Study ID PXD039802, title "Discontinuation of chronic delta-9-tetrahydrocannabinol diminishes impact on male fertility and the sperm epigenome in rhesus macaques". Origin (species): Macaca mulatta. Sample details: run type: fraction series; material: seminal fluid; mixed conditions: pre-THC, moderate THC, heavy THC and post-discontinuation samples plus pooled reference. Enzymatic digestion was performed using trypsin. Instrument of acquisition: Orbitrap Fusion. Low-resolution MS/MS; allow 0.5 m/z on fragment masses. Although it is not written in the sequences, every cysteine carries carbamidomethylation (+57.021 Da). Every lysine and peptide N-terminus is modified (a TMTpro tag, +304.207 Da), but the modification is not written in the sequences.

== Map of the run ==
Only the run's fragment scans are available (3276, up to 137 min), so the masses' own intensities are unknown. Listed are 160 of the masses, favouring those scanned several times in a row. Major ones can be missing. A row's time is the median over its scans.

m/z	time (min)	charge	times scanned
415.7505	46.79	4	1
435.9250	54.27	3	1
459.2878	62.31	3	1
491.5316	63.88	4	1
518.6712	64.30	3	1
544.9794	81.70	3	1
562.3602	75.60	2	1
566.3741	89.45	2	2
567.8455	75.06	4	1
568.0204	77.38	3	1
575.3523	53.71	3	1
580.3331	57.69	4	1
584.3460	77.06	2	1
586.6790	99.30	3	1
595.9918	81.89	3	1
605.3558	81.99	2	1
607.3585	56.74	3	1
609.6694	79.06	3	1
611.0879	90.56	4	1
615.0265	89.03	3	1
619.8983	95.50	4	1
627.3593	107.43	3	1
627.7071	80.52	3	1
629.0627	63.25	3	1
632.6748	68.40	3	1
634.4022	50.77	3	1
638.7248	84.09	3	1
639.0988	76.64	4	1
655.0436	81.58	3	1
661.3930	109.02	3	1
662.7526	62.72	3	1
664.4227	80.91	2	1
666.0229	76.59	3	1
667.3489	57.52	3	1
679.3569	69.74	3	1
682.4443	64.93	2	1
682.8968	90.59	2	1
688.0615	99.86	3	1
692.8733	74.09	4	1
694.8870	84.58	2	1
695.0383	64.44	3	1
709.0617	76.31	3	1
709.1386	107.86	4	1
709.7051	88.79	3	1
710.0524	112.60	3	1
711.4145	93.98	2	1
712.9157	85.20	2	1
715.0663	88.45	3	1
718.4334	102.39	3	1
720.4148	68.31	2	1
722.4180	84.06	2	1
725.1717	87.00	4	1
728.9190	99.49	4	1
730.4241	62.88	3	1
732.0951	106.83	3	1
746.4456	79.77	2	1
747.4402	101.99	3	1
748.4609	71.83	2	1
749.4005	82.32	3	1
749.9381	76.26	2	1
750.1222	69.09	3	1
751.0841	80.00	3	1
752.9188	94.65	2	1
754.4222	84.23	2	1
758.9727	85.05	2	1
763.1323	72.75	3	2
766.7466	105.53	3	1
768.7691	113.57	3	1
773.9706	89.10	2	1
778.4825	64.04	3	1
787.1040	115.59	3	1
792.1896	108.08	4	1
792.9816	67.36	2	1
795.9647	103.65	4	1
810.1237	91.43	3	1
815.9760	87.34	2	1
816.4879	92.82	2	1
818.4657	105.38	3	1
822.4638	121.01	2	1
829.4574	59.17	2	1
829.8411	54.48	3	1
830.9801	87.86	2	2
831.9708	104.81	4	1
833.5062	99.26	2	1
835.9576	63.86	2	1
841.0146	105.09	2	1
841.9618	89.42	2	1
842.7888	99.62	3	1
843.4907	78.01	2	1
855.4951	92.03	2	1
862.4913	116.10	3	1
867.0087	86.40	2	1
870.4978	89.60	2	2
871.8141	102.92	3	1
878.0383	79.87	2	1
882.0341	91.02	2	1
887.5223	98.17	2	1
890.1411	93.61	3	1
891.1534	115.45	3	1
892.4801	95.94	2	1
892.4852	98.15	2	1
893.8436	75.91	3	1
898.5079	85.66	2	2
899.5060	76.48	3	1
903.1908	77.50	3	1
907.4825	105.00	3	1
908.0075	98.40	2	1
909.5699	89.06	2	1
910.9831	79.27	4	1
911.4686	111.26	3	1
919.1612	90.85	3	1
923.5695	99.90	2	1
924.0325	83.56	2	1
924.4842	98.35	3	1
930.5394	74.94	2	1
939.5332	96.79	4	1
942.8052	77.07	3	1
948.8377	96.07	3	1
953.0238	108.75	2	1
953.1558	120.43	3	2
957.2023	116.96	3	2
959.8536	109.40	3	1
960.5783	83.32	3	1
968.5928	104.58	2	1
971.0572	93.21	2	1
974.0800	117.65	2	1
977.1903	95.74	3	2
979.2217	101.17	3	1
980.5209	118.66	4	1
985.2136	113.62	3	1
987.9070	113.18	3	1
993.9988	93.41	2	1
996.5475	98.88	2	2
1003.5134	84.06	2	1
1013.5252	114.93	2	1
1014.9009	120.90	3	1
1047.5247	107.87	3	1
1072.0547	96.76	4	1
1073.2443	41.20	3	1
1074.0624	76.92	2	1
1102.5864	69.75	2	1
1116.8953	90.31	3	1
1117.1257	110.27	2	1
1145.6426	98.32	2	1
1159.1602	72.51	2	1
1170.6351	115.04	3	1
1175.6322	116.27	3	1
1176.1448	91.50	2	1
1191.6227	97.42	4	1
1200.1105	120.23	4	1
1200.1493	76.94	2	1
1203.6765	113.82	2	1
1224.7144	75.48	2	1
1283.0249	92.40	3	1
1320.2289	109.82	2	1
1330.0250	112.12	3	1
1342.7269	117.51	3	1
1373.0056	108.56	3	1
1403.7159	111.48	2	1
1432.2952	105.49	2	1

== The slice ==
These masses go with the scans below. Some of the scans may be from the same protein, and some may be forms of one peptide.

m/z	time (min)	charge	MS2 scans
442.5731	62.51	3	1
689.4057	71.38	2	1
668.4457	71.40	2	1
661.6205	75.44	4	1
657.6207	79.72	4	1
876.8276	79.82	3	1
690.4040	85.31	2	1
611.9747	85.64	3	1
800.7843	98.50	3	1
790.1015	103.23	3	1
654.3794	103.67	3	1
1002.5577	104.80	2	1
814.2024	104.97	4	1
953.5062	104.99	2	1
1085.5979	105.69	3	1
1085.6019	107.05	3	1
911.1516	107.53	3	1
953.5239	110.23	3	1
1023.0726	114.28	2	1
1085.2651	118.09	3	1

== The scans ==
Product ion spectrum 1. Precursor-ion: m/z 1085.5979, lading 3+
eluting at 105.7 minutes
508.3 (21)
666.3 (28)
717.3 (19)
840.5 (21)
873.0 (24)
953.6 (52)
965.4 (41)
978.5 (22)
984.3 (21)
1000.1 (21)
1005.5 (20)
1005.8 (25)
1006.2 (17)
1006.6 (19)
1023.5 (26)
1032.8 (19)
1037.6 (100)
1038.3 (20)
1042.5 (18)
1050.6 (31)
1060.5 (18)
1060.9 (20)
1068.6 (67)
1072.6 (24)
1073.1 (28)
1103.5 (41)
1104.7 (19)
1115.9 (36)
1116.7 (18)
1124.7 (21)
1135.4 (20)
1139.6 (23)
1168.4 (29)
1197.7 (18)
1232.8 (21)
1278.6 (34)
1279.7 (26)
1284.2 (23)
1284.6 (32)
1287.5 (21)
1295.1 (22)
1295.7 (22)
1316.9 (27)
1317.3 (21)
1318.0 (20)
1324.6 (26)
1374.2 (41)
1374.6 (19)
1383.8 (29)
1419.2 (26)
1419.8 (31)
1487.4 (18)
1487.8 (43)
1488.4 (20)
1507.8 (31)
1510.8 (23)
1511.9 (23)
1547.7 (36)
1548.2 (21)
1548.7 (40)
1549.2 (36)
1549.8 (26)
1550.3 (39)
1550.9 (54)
Ranked matches:
  ITFPVDFVTADKFDEN(deam)AQVGK | 30%
  ITFPVDFVTADKFDENAQ(deam)VGK | 10%
Annotation (best match): 508.3 y2 +GK; 1050.6 y7; 873.0 y10++ +KFD; 1139.6 y15++; 1295.1 y18++ +PVD; 1419.2 y20++ +TF; 666.3 b3 +ITF; 1124.7 b7; 1510.8 b11; 1103.5 b14++ +KFD; 1374.2 b19++; 717.3 y4-H2O; 1324.6 b9 or b18++; 1511.9 b11 M+1

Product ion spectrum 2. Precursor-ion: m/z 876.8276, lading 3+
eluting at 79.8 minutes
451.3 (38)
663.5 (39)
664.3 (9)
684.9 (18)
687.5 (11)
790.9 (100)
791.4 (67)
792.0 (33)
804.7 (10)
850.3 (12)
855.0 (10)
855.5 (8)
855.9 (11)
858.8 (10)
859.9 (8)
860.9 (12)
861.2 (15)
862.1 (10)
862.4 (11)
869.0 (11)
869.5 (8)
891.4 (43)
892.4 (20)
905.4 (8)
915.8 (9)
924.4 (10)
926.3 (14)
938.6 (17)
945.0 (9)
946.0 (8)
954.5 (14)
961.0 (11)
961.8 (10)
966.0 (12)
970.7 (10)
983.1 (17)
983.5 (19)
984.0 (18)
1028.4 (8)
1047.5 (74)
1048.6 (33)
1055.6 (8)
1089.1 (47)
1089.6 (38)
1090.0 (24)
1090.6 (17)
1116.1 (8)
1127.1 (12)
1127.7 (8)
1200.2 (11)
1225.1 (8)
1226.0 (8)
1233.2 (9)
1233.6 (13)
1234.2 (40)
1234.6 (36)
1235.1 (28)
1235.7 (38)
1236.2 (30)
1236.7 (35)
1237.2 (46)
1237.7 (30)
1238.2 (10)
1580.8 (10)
Ranked matches:
  AVVLMSHLGRPDGVPMPDK at M+1 | 85%
Annotation: 451.3 y1 +K; 663.5 y3 +PD; 891.4 y5 +PM; 1047.5 y7 +GV; 1127.1 y18++; 687.5 b4; 684.9 b10++; 1580.8 b12 +PD; 790.9 b12++; 869.0 b14++ +GV; 983.5 b16++ +PM; 1089.1 b18++ +PD; 1127.7 a8; 664.3 y3 M+1; 892.4 y5 M+1; 1048.6 y7 M+1

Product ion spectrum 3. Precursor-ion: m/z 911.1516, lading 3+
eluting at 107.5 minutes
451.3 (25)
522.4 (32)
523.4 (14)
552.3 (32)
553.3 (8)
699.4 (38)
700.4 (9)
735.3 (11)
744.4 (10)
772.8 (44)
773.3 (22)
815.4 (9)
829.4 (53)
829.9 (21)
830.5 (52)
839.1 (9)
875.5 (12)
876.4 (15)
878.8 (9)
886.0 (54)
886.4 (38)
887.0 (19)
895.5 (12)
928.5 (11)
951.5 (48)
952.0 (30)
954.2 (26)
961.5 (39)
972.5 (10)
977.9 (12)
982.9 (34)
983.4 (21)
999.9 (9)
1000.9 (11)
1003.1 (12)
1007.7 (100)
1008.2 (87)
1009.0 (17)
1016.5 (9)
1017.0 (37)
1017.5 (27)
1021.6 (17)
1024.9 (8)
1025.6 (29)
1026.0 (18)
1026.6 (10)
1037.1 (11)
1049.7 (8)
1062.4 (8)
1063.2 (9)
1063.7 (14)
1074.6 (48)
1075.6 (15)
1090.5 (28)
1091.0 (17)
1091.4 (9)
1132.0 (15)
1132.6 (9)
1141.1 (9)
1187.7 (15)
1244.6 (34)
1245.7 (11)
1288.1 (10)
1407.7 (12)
Ranked matches:
  SLEGGGAGPVDYHLLMMFTK | 99%
Annotation: 451.3 y1 +K; 552.3 y2 +T; 699.4 y3 +F; 830.5 y4 +M; 961.5 y5 +M; 1074.6 y6 +L; 1187.7 y7 +L; 744.4 y9++ +YH; 928.5 y13++; 1049.7 y17++; 1244.6 b11; 1407.7 b12 +Y; 772.8 b13++ +H; 829.4 b14++ +L; 886.0 b15++ +L; 951.5 b16++ +M; 1017.0 b17++ +M; 1090.5 b18++ +F; 1141.1 b19++ +T; 1008.2 b17-H2O++; 1132.0 b19-H2O++; 553.3 y2 M+1; 700.4 y3 M+1; 1075.6 y6 M+1; 1245.7 b11 M+1

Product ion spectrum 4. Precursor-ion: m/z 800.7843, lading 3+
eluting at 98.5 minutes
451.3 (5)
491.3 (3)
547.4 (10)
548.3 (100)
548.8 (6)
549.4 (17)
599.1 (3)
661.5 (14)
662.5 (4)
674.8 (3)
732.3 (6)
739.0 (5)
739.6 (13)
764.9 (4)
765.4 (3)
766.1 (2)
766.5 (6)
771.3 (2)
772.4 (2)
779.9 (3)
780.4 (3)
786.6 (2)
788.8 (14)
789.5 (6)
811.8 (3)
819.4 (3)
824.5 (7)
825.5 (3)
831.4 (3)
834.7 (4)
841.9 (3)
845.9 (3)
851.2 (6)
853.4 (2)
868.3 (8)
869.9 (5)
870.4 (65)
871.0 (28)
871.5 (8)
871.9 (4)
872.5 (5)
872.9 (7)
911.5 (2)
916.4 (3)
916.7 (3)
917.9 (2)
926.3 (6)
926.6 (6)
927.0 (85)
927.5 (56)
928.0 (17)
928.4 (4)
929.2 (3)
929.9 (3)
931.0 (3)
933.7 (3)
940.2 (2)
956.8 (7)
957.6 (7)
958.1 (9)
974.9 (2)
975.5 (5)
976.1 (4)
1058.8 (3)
Ranked matches:
  WSAGLTNSQVDLYIPK | 90%
Annotation: 451.3 y1 +K; 548.3 y2 +P; 661.5 y3 +I; 824.5 y4 +Y; 491.3 b1 +W; 819.4 b5; 788.8 b12++; 870.4 b13++ +Y; 927.0 b14++ +I; 662.5 y3 M+1; 825.5 y4 M+1

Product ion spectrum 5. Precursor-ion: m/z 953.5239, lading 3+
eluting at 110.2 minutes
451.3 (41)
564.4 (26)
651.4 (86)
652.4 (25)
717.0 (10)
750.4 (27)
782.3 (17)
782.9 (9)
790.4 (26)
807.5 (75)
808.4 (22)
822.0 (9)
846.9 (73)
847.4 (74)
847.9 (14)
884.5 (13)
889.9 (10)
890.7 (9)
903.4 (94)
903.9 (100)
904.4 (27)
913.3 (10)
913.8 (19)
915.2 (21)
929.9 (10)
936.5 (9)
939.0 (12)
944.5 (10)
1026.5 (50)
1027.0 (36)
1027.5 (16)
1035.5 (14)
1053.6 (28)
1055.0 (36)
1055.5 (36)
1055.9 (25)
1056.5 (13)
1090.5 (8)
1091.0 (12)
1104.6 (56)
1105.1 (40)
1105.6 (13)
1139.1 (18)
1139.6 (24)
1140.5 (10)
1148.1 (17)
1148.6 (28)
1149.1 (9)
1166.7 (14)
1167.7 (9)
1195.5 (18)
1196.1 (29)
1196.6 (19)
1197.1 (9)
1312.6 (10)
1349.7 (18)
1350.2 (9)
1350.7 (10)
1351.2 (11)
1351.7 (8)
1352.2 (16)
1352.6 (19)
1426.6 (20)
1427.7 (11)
Ranked matches:
  LGLSDMNLYDHELVFGVSLK | 99%
Annotation: 451.3 y1 +K; 564.4 y2 +L; 651.4 y3 +S; 750.4 y4 +V; 807.5 y5 +G; 1053.6 y7 +VF; 1166.7 y8 +L; 717.0 y10++ +HE; 790.4 b5; 1035.5 b7 +MN; 1148.6 b8 +L; 1426.6 b10 +YD; 782.3 b11++ +H; 847.4 b12++ +E; 903.9 b13++ +L; 1026.5 b15++ +VF; 1055.5 b16++ +G; 1104.6 b17++ +V; 1148.1 b18++ +S; 1139.1 b18-H2O++; 652.4 y3 M+1; 808.4 y5 M+1; 1167.7 y8 M+1; 1427.7 b10 M+1

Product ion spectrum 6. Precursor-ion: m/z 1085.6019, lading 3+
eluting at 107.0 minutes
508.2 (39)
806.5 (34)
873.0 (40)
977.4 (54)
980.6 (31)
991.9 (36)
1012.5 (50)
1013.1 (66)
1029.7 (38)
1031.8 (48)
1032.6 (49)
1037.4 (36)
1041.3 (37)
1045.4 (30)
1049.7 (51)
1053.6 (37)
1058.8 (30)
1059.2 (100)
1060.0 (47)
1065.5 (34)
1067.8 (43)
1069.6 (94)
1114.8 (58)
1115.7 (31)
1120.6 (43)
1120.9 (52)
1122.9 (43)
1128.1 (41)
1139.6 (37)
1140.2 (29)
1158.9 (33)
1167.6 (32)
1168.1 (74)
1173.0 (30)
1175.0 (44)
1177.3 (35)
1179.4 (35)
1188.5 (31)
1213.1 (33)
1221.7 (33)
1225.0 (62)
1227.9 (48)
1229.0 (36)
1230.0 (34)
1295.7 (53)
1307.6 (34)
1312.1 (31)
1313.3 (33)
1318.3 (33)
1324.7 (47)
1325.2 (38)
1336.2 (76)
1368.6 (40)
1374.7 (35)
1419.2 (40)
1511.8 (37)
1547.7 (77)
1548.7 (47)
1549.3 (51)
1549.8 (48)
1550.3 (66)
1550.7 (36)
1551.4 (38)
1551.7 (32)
Ranked matches:
  ITFPVDFVTADKFDENAQVGK at M+1 | 85%
Annotation: 508.2 y2 +GK; 806.5 y5 +AQV; 1049.7 y7 +EN; 873.0 y10++ +KFD; 1065.5 y14++; 1139.6 y15++ +F; 1368.6 y19++; 1419.2 y20++ +T; 977.4 b6; 1168.1 b15++; 1225.0 b16++ +N

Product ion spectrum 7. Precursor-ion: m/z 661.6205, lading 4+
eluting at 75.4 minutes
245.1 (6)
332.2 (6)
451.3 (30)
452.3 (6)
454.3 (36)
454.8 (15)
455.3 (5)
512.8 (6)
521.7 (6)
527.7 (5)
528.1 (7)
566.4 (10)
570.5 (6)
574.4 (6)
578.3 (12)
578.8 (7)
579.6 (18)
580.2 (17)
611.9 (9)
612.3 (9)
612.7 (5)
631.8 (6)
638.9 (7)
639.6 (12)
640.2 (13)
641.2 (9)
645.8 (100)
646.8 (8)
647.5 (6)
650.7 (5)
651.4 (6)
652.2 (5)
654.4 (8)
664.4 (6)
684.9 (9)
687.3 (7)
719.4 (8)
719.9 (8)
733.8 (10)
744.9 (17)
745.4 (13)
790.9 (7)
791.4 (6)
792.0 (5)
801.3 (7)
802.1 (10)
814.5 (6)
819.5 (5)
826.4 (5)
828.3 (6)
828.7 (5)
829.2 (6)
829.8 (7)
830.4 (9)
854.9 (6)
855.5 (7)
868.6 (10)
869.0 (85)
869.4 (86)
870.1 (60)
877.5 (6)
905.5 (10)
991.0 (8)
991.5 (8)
Ranked matches:
  AVVLMSHLGRPDGVPM(ox)PDK | 99%
Annotation: 451.3 y1 +K; 566.4 y2 +D; 454.3 y5++ +PM(ox)P; 744.9 y11++; 574.4 b3 +AVV; 687.3 b4 +L; 905.5 b6 +MS; 578.3 b8++ +HL; 684.9 b10++ +GR; 733.8 b11++ +P; 790.9 b12++ +D; 819.5 b13++ +G; 869.4 b14++ +V; 612.3 b15+++ +P; 991.0 b16++ +M(ox); 452.3 y1 M+1

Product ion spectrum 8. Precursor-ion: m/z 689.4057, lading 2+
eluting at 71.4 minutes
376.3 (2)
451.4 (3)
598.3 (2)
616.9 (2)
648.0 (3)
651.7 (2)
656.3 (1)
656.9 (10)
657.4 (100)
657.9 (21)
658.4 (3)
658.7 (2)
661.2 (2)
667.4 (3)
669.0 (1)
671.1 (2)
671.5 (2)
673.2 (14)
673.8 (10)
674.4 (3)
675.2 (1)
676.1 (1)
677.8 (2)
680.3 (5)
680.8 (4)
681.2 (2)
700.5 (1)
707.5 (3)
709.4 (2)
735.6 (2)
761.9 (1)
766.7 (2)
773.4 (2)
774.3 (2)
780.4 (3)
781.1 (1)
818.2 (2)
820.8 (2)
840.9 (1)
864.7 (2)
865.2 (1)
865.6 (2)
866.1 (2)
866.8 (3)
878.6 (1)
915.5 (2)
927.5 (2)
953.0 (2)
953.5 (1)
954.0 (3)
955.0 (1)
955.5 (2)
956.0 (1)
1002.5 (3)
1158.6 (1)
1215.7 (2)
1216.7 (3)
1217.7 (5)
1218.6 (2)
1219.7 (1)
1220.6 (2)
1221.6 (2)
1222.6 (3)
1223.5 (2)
Ranked matches:
  ASGFLM(ox)K | 90%
Annotation: 451.4 y1 +K; 598.3 y2 +M(ox); 1002.5 y6; 667.4 b4; 780.4 b5 +L

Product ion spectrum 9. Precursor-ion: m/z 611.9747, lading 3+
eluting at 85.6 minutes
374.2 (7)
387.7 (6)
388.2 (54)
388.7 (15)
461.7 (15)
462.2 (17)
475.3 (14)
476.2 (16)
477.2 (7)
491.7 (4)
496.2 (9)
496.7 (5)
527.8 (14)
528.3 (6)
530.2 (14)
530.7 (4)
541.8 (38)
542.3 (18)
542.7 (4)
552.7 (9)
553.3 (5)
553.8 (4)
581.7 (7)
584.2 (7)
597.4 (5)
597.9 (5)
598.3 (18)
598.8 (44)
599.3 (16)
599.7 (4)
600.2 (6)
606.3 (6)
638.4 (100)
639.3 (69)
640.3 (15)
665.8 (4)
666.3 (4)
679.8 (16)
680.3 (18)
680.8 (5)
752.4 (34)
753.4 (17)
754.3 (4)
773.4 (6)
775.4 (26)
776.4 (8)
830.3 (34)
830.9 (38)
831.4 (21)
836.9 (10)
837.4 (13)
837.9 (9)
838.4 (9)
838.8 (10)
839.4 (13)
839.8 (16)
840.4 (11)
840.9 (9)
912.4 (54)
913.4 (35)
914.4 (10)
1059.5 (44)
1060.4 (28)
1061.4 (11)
Ranked matches:
  GLYHFCLYWDR | 99%
Annotation: 476.2 y3 +WDR; 639.3 y4 +Y; 752.4 y5 +L; 912.4 y6 +C; 1059.5 y7 +F; 530.2 y7++; 598.8 y8++ +H; 475.3 b2 +GL; 638.4 b3 +Y; 775.4 b4 +H; 388.2 b4++; 462.2 b5++ +F; 541.8 b6++ +C; 598.3 b7++ +L; 679.8 b8++ +Y; 830.9 b10++ +WD; 477.2 y3 M+1; 640.3 y4 M+1; 753.4 y5 M+1; 776.4 b4 M+1; 913.4 y6 M+1; 1060.4 y7 M+1

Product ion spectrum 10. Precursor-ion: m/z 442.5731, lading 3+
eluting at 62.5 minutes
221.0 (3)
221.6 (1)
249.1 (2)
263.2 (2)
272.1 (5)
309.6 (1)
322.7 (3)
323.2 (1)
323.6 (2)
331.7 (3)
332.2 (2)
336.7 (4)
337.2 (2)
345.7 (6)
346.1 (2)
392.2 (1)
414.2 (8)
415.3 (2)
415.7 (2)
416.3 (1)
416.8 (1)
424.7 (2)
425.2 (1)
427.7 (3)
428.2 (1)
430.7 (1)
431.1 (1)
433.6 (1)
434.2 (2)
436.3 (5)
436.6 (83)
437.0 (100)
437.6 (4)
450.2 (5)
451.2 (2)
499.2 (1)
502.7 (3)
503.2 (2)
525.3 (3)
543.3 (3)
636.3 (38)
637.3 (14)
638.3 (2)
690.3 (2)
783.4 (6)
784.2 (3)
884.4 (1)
Ranked matches:
  HTFWQFR | 98%
Annotation: 450.2 y3 +QFR; 636.3 y4 +W; 783.4 y5 +F; 884.4 y6 +T; 543.3 b2 +HT; 345.7 b3++ +F; 502.7 b5++ +WQ; 525.3 b2-H2O; 414.2 a1; 437.0 precursor-H2O+++; 451.2 y3 M+1; 637.3 y4 M+1; 784.2 y5 M+1

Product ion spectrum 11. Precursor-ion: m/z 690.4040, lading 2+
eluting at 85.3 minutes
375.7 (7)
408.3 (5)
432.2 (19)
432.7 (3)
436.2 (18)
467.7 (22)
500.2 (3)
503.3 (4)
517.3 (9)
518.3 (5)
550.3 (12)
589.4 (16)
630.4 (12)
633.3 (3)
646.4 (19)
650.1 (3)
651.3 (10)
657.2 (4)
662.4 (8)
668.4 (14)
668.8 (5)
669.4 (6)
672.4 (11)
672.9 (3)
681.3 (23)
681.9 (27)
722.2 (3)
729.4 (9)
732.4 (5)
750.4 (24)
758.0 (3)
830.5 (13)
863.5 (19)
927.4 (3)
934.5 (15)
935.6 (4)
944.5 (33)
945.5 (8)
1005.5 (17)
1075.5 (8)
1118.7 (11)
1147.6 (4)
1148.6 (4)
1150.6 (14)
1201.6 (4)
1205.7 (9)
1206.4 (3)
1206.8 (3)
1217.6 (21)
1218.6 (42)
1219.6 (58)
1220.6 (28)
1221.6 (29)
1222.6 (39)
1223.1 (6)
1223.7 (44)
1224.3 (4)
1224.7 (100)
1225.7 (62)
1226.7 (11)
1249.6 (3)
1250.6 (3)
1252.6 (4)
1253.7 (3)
Ranked matches:
  MNTVIAALSR | 99%
Annotation: 517.3 y5; 630.4 y6 +I; 729.4 y7 +V; 830.5 y8 +T; 944.5 y9 +N; 436.2 b1 +M; 550.3 b2 +N; 651.3 b3 +T; 750.4 b4 +V; 863.5 b5 +I; 934.5 b6 +A; 1005.5 b7 +A; 1118.7 b8 +L; 1205.7 b9 +S; 500.2 y5-NH3; 633.3 b3-H2O; 732.4 b4-H2O; 408.3 a1; 681.3 precursor-H2O++; 935.6 b6 M+1; 945.5 y9 M+1

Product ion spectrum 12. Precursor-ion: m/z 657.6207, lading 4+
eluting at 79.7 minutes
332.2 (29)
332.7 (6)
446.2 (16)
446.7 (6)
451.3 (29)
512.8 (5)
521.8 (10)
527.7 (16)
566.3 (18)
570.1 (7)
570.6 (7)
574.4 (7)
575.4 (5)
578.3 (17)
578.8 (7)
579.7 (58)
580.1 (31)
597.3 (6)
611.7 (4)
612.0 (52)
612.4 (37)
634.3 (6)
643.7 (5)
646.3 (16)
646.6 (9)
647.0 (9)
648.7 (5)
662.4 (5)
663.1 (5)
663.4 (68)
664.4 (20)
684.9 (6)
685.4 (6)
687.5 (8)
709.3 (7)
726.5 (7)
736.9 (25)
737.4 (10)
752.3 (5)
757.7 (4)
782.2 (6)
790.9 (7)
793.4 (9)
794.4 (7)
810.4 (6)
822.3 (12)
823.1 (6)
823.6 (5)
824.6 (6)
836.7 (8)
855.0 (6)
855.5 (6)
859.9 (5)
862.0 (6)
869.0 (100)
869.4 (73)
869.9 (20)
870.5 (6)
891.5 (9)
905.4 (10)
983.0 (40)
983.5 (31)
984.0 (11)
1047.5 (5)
Against scan 7, the neutral mass is about 16.00 Da lighter. The peaks in common include that scan's b4, b8++, b10++, b12++, b14++, b15+++, y1 and y2. Shifted by that mass, divided by the ion's charge: that scan's b16++ to 983.0, y5++ to 446.2, y11++ to 736.9.
Ranked matches:
  AVVLMSHLGRPDGVPMPDK | 99%
Annotation: 451.3 y1 +K; 566.3 y2 +D; 663.4 y3 +P; 332.2 y3++; 891.5 y5 +PM; 446.2 y5++; 1047.5 y7 +GV; 736.9 y11++; 793.4 y12++ +L; 862.0 y13++ +H; 574.4 b3 +AVV; 687.5 b4 +L; 578.3 b8++; 684.9 b10++ +GR; 790.9 b12++ +PD; 527.7 b12+++; 869.0 b14++ +GV; 579.7 b14+++; 612.0 b15+++ +P; 983.0 b16++ +M; 646.3 y3-NH3; 521.8 b7++ or b12-H2O+++; 905.4 b6 or y14++; 664.4 y3 M+1

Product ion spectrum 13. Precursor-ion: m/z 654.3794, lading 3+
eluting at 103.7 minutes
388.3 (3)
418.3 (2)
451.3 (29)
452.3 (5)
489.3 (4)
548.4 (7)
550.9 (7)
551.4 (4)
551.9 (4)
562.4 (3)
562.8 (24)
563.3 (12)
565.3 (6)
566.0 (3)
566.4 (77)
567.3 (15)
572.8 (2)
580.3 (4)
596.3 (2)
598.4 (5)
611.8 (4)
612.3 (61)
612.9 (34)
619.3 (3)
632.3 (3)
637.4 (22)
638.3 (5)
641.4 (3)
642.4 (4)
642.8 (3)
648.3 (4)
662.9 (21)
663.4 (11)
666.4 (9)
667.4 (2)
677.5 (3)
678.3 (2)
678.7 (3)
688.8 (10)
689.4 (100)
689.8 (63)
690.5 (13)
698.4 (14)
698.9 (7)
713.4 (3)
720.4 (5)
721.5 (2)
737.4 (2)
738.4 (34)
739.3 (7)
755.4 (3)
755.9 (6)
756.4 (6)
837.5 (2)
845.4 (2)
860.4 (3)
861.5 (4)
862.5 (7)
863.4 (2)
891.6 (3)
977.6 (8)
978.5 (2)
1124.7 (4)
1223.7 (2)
Ranked matches:
  ITFPVDFVTADK | 95%
Annotation: 451.3 y1 +K; 566.4 y2 +D; 637.4 y3 +A; 738.4 y4 +T; 837.5 y5 +V; 418.3 b1 +I; 666.4 b3 +TF; 862.5 b5 +PV; 977.6 b6 +D; 489.3 b6++; 1124.7 b7 +F; 562.8 b7++; 1223.7 b8 +V; 612.3 b8++; 662.9 b9++ +T; 698.4 b10++ +A; 548.4 y2-H2O; 619.3 y3-H2O; 720.4 y4-H2O; 689.4 b10-H2O++; 452.3 y1 M+1; 567.3 y2 M+1; 667.4 b3 M+1; 739.3 y4 M+1; 863.4 b5 M+1; 978.5 b6 M+1

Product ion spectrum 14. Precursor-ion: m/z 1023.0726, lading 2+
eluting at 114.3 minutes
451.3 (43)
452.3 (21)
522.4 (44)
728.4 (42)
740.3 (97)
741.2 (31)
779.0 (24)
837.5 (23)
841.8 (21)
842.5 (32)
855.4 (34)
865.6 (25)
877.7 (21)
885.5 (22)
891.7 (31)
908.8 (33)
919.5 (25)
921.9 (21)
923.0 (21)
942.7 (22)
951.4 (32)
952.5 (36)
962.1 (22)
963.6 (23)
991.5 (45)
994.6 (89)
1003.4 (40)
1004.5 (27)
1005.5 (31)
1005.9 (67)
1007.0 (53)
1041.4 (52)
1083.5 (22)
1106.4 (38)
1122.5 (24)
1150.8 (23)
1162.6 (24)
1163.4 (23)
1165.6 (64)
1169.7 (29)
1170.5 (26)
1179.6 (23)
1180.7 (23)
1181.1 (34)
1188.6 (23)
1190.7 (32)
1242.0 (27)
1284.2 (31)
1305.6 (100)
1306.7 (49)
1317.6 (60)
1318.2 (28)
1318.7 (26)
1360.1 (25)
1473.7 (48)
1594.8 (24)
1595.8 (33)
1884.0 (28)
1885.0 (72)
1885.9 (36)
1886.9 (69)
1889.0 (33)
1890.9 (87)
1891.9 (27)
Ranked matches:
  GPLGVFEWDAFAK | 99%
Annotation: 451.3 y1 +K; 522.4 y2 +A; 740.3 y4 +AF; 855.4 y5 +D; 1041.4 y6 +W; 1170.5 y7 +E; 1317.6 y8 +F; 1473.7 y10 +GV; 842.5 y12++ +PL; 728.4 b5; 1190.7 b8 +FEW; 1305.6 b9 +D; 1594.8 b12 +AFA; 1162.6 a8; 741.2 y4 M+1; 1306.7 b9 M+1

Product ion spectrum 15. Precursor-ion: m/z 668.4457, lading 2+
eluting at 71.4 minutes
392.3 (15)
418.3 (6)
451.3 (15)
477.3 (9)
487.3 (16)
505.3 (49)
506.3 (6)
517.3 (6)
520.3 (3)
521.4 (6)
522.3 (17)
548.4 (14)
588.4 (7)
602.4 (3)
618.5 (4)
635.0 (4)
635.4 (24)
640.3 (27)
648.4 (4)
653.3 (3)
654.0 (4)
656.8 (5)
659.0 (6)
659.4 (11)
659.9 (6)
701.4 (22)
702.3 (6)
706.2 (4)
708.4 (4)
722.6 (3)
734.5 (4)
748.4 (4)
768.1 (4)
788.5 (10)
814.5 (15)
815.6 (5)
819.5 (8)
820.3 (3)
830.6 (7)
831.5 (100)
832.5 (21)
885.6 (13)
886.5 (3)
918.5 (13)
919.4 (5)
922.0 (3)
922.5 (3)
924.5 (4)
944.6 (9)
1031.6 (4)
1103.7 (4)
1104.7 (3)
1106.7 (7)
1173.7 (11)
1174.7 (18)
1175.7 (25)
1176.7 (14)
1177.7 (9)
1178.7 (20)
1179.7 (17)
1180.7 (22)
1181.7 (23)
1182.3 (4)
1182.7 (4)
Ranked matches:
  LVALSPK | 90%
  SIPVLAK | 5%
Annotation (best match): 451.3 y1 +K; 548.4 y2 +P; 635.4 y3 +S; 748.4 y4 +L; 819.5 y5 +A; 918.5 y6 +V; 418.3 b1 +L; 517.3 b2 +V; 588.4 b3 +A; 701.4 b4 +L; 788.5 b5 +S; 885.6 b6 +P; 659.4 precursor-H2O++; 702.3 b4 M+1; 820.3 y5 M+1; 886.5 b6 M+1; 919.4 y6 M+1

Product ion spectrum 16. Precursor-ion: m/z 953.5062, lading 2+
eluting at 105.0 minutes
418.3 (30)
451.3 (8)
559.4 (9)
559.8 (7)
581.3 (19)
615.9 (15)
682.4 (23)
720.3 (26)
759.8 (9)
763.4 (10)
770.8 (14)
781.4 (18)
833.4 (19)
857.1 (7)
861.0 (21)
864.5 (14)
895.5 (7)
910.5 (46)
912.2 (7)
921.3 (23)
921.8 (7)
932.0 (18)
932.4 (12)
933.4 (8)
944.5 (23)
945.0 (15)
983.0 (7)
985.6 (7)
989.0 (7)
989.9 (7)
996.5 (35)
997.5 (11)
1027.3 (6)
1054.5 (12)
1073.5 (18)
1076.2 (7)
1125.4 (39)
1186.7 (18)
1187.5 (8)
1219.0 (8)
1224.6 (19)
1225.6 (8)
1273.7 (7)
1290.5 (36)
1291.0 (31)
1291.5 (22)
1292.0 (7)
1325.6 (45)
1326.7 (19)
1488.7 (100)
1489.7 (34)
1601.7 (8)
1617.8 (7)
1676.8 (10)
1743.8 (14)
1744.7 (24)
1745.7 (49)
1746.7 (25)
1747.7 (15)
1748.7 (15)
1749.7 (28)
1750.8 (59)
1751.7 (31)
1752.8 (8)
Ranked matches:
  LYTVEYLSNMVGGR | 99%
Annotation: 720.3 y7; 833.4 y8 +L; 996.5 y9 +Y; 1125.4 y10 +E; 1224.6 y11 +V; 1325.6 y12 +T; 1488.7 y13 +Y; 418.3 b1 +L; 581.3 b2 +Y; 682.4 b3 +T; 781.4 b4 +V; 910.5 b5 +E; 1073.5 b6 +Y; 1186.7 b7 +L; 1273.7 b8 +S; 1617.8 b11 +NMV; 763.4 b4-H2O; 944.5 precursor-H2O++; 997.5 y9 M+1; 1187.5 b7 M+1; 1225.6 y11 M+1; 1326.7 y12 M+1; 1489.7 y13 M+1

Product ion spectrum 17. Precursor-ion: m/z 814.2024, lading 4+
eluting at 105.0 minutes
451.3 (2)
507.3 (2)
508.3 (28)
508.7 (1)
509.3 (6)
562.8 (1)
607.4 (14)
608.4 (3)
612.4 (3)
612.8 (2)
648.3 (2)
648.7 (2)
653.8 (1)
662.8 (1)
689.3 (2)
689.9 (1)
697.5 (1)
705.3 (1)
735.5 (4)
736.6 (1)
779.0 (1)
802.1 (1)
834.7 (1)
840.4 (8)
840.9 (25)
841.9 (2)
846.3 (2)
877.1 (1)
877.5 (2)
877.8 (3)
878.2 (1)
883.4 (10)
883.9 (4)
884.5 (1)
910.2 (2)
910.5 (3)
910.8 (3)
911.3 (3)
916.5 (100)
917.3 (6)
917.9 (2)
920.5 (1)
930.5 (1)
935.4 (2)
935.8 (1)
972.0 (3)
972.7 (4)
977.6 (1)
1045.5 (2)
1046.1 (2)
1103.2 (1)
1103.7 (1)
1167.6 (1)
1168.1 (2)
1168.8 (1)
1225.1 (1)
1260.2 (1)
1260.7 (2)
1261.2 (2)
Ranked matches:
  ITFPVDFVTADKFDENAQVGK | 99%
Annotation: 451.3 y1 +K; 508.3 y2 +G; 607.4 y3 +V; 972.0 b12++; 1045.5 b13++ +F; 916.5 b19+++; 648.3 b3-H2O; 689.3 b10-H2O++; 608.4 y3 M+1

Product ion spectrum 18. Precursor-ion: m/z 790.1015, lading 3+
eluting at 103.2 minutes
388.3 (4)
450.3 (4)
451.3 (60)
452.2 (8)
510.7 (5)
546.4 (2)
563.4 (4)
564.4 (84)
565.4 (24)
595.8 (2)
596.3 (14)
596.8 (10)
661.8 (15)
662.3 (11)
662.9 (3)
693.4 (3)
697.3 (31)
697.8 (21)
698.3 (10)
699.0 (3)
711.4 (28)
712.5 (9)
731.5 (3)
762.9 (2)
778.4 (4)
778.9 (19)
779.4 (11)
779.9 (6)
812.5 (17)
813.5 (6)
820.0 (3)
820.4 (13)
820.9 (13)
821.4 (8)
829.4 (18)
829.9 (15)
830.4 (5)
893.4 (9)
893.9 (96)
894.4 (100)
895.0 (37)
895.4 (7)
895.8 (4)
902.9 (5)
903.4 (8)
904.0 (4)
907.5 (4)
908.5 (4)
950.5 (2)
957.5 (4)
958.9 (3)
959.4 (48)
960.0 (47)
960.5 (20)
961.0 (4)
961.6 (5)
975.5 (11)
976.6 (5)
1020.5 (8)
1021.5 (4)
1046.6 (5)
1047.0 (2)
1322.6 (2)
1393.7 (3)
Ranked matches:
  VNEM(ox)IIGGGMAYTFLK | 99%
Annotation: 451.3 y1 +K; 564.4 y2 +L; 711.4 y3 +F; 812.5 y4 +T; 975.5 y5 +Y; 1046.6 y6 +A; 731.5 y11++; 907.5 b5; 1020.5 b6 +I; 596.3 b9++ +GGG; 1322.6 b10 +M; 661.8 b10++; 1393.7 b11 +A; 697.3 b11++; 778.9 b12++ +Y; 829.4 b13++ +T; 902.9 b14++ +F; 959.4 b15++ +L; 546.4 y2-H2O; 957.5 y5-H2O; 820.4 b13-H2O++; 893.9 b14-H2O++; 950.5 b15-H2O++; 452.2 y1 M+1; 565.4 y2 M+1; 712.5 y3 M+1; 813.5 y4 M+1; 976.6 y5 M+1; 1021.5 b6 M+1

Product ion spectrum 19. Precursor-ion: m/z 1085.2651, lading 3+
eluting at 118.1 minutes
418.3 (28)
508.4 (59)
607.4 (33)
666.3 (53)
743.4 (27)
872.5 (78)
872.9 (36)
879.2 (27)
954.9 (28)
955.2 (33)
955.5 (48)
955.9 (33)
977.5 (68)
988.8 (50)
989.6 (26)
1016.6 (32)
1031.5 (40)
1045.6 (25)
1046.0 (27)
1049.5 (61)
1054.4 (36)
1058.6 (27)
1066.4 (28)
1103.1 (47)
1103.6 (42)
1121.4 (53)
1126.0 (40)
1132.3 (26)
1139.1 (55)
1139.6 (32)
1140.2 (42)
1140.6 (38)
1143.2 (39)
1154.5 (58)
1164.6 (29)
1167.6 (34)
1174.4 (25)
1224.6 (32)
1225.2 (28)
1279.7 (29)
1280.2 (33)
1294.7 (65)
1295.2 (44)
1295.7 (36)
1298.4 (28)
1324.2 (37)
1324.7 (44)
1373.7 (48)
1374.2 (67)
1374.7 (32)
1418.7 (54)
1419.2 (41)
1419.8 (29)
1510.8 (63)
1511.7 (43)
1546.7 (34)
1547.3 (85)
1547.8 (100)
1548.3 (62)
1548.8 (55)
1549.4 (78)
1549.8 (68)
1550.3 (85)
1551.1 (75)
Relative to scan 13, this peptide measures about 1292.66 Da heavier. Recurring here: scan 13's b1, b3 and b6.
Ranked matches:
  ITFPVDFVTADKFDENAQVGK | 99%
Annotation: 508.4 y2 +GK; 607.4 y3 +V; 1049.5 y7; 1164.6 y8 +D; 872.5 y10++ +KF; 1139.1 y15++; 1294.7 y18++ +PVD; 1418.7 y20++ +TF; 418.3 b1 +I; 666.3 b3 +TF; 977.5 b6 +PVD; 1510.8 b11; 1046.0 b13++ +KF; 1103.1 b14++ +D; 1167.6 b15++ +E; 1224.6 b16++ +N; 1324.2 b18++ +AQ; 1374.2 b19++ +V; 1511.7 b11 M+1

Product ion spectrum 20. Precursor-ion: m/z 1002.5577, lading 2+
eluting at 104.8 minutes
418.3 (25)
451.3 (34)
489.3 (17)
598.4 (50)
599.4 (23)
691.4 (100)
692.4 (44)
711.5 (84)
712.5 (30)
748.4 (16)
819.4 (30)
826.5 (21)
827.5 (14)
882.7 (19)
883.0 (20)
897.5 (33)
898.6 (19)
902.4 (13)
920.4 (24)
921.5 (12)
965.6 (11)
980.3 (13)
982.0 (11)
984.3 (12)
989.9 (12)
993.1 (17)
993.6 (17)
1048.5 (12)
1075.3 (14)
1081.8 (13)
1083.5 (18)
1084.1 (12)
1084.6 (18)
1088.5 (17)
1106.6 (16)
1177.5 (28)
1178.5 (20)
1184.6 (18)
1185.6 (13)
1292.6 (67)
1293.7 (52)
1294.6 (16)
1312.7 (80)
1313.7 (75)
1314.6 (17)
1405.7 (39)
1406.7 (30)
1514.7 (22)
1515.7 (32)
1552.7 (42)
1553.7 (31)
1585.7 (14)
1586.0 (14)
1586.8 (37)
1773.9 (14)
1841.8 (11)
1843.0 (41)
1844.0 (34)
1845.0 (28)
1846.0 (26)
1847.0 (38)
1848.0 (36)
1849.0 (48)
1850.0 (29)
Ranked matches: no reliable match

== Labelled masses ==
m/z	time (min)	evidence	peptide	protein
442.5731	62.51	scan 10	HTFWQFR	XXYLT1
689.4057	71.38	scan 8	ASGFLM(ox)K	PGK2
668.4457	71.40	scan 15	LVALSPK	SERPINA6
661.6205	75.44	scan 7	AVVLMSHLGRPDGVPM(ox)PDK	PGK2
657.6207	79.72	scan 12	AVVLMSHLGRPDGVPMPDK	PGK2
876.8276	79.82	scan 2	AVVLMSHLGRPDGVPMPDK at M+1	PGK2
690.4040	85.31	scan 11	MNTVIAALSR	SERPINA6
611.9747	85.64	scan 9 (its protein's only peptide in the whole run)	GLYHFCLYWDR	ADGRG1 (rests on one peptide)
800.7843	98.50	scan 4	WSAGLTNSQVDLYIPK	SERPINA6
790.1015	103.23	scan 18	VNEM(ox)IIGGGMAYTFLK	PGK2
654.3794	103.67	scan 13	ITFPVDFVTADK	PGK2
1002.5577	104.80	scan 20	not assigned	-
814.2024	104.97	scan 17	ITFPVDFVTADKFDENAQVGK	PGK2
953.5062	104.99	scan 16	LYTVEYLSNMVGGR	BLMH
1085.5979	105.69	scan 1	ITFPVDFVTADKFDEN(deam)AQVGK (only a guess)	PGK2, if the peptide is right
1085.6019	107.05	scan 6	ITFPVDFVTADKFDENAQVGK at M+1	PGK2
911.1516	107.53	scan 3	SLEGGGAGPVDYHLLMMFTK	XXYLT1
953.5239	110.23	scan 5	LGLSDMNLYDHELVFGVSLK	BLMH
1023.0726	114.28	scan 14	GPLGVFEWDAFAK	PGK2
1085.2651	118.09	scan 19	ITFPVDFVTADKFDENAQVGK	PGK2

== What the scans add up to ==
- Scans 2, 6, 7, 8, 12, 13, 14, 17, 18 and 19: 6 peptides of Phosphoglycerate kinase (PGK2, F7H0D2). These scans cover residues 37-55, 165-171, 211-226, 260-280 and 318-330 of its 377 residues. Scan 1 may belong here too.
- Scans 3 and 10: 2 peptides of Xyloside xylosyltransferase 1 (XXYLT1, F6XJL0). These scans cover residues 88-107 and 263-269 of its 393 residues.
- Scans 4, 11 and 15: 3 peptides of Corticosteroid-binding globulin (SERPINA6, F7F6V9). These scans cover residues 54-60, 272-281 and 287-302 of its 404 residues.
- Scans 5 and 16: 2 peptides of Bleomycin hydrolase (BLMH, H9ER37). These scans cover residues 283-296 and 336-355 of its 455 residues.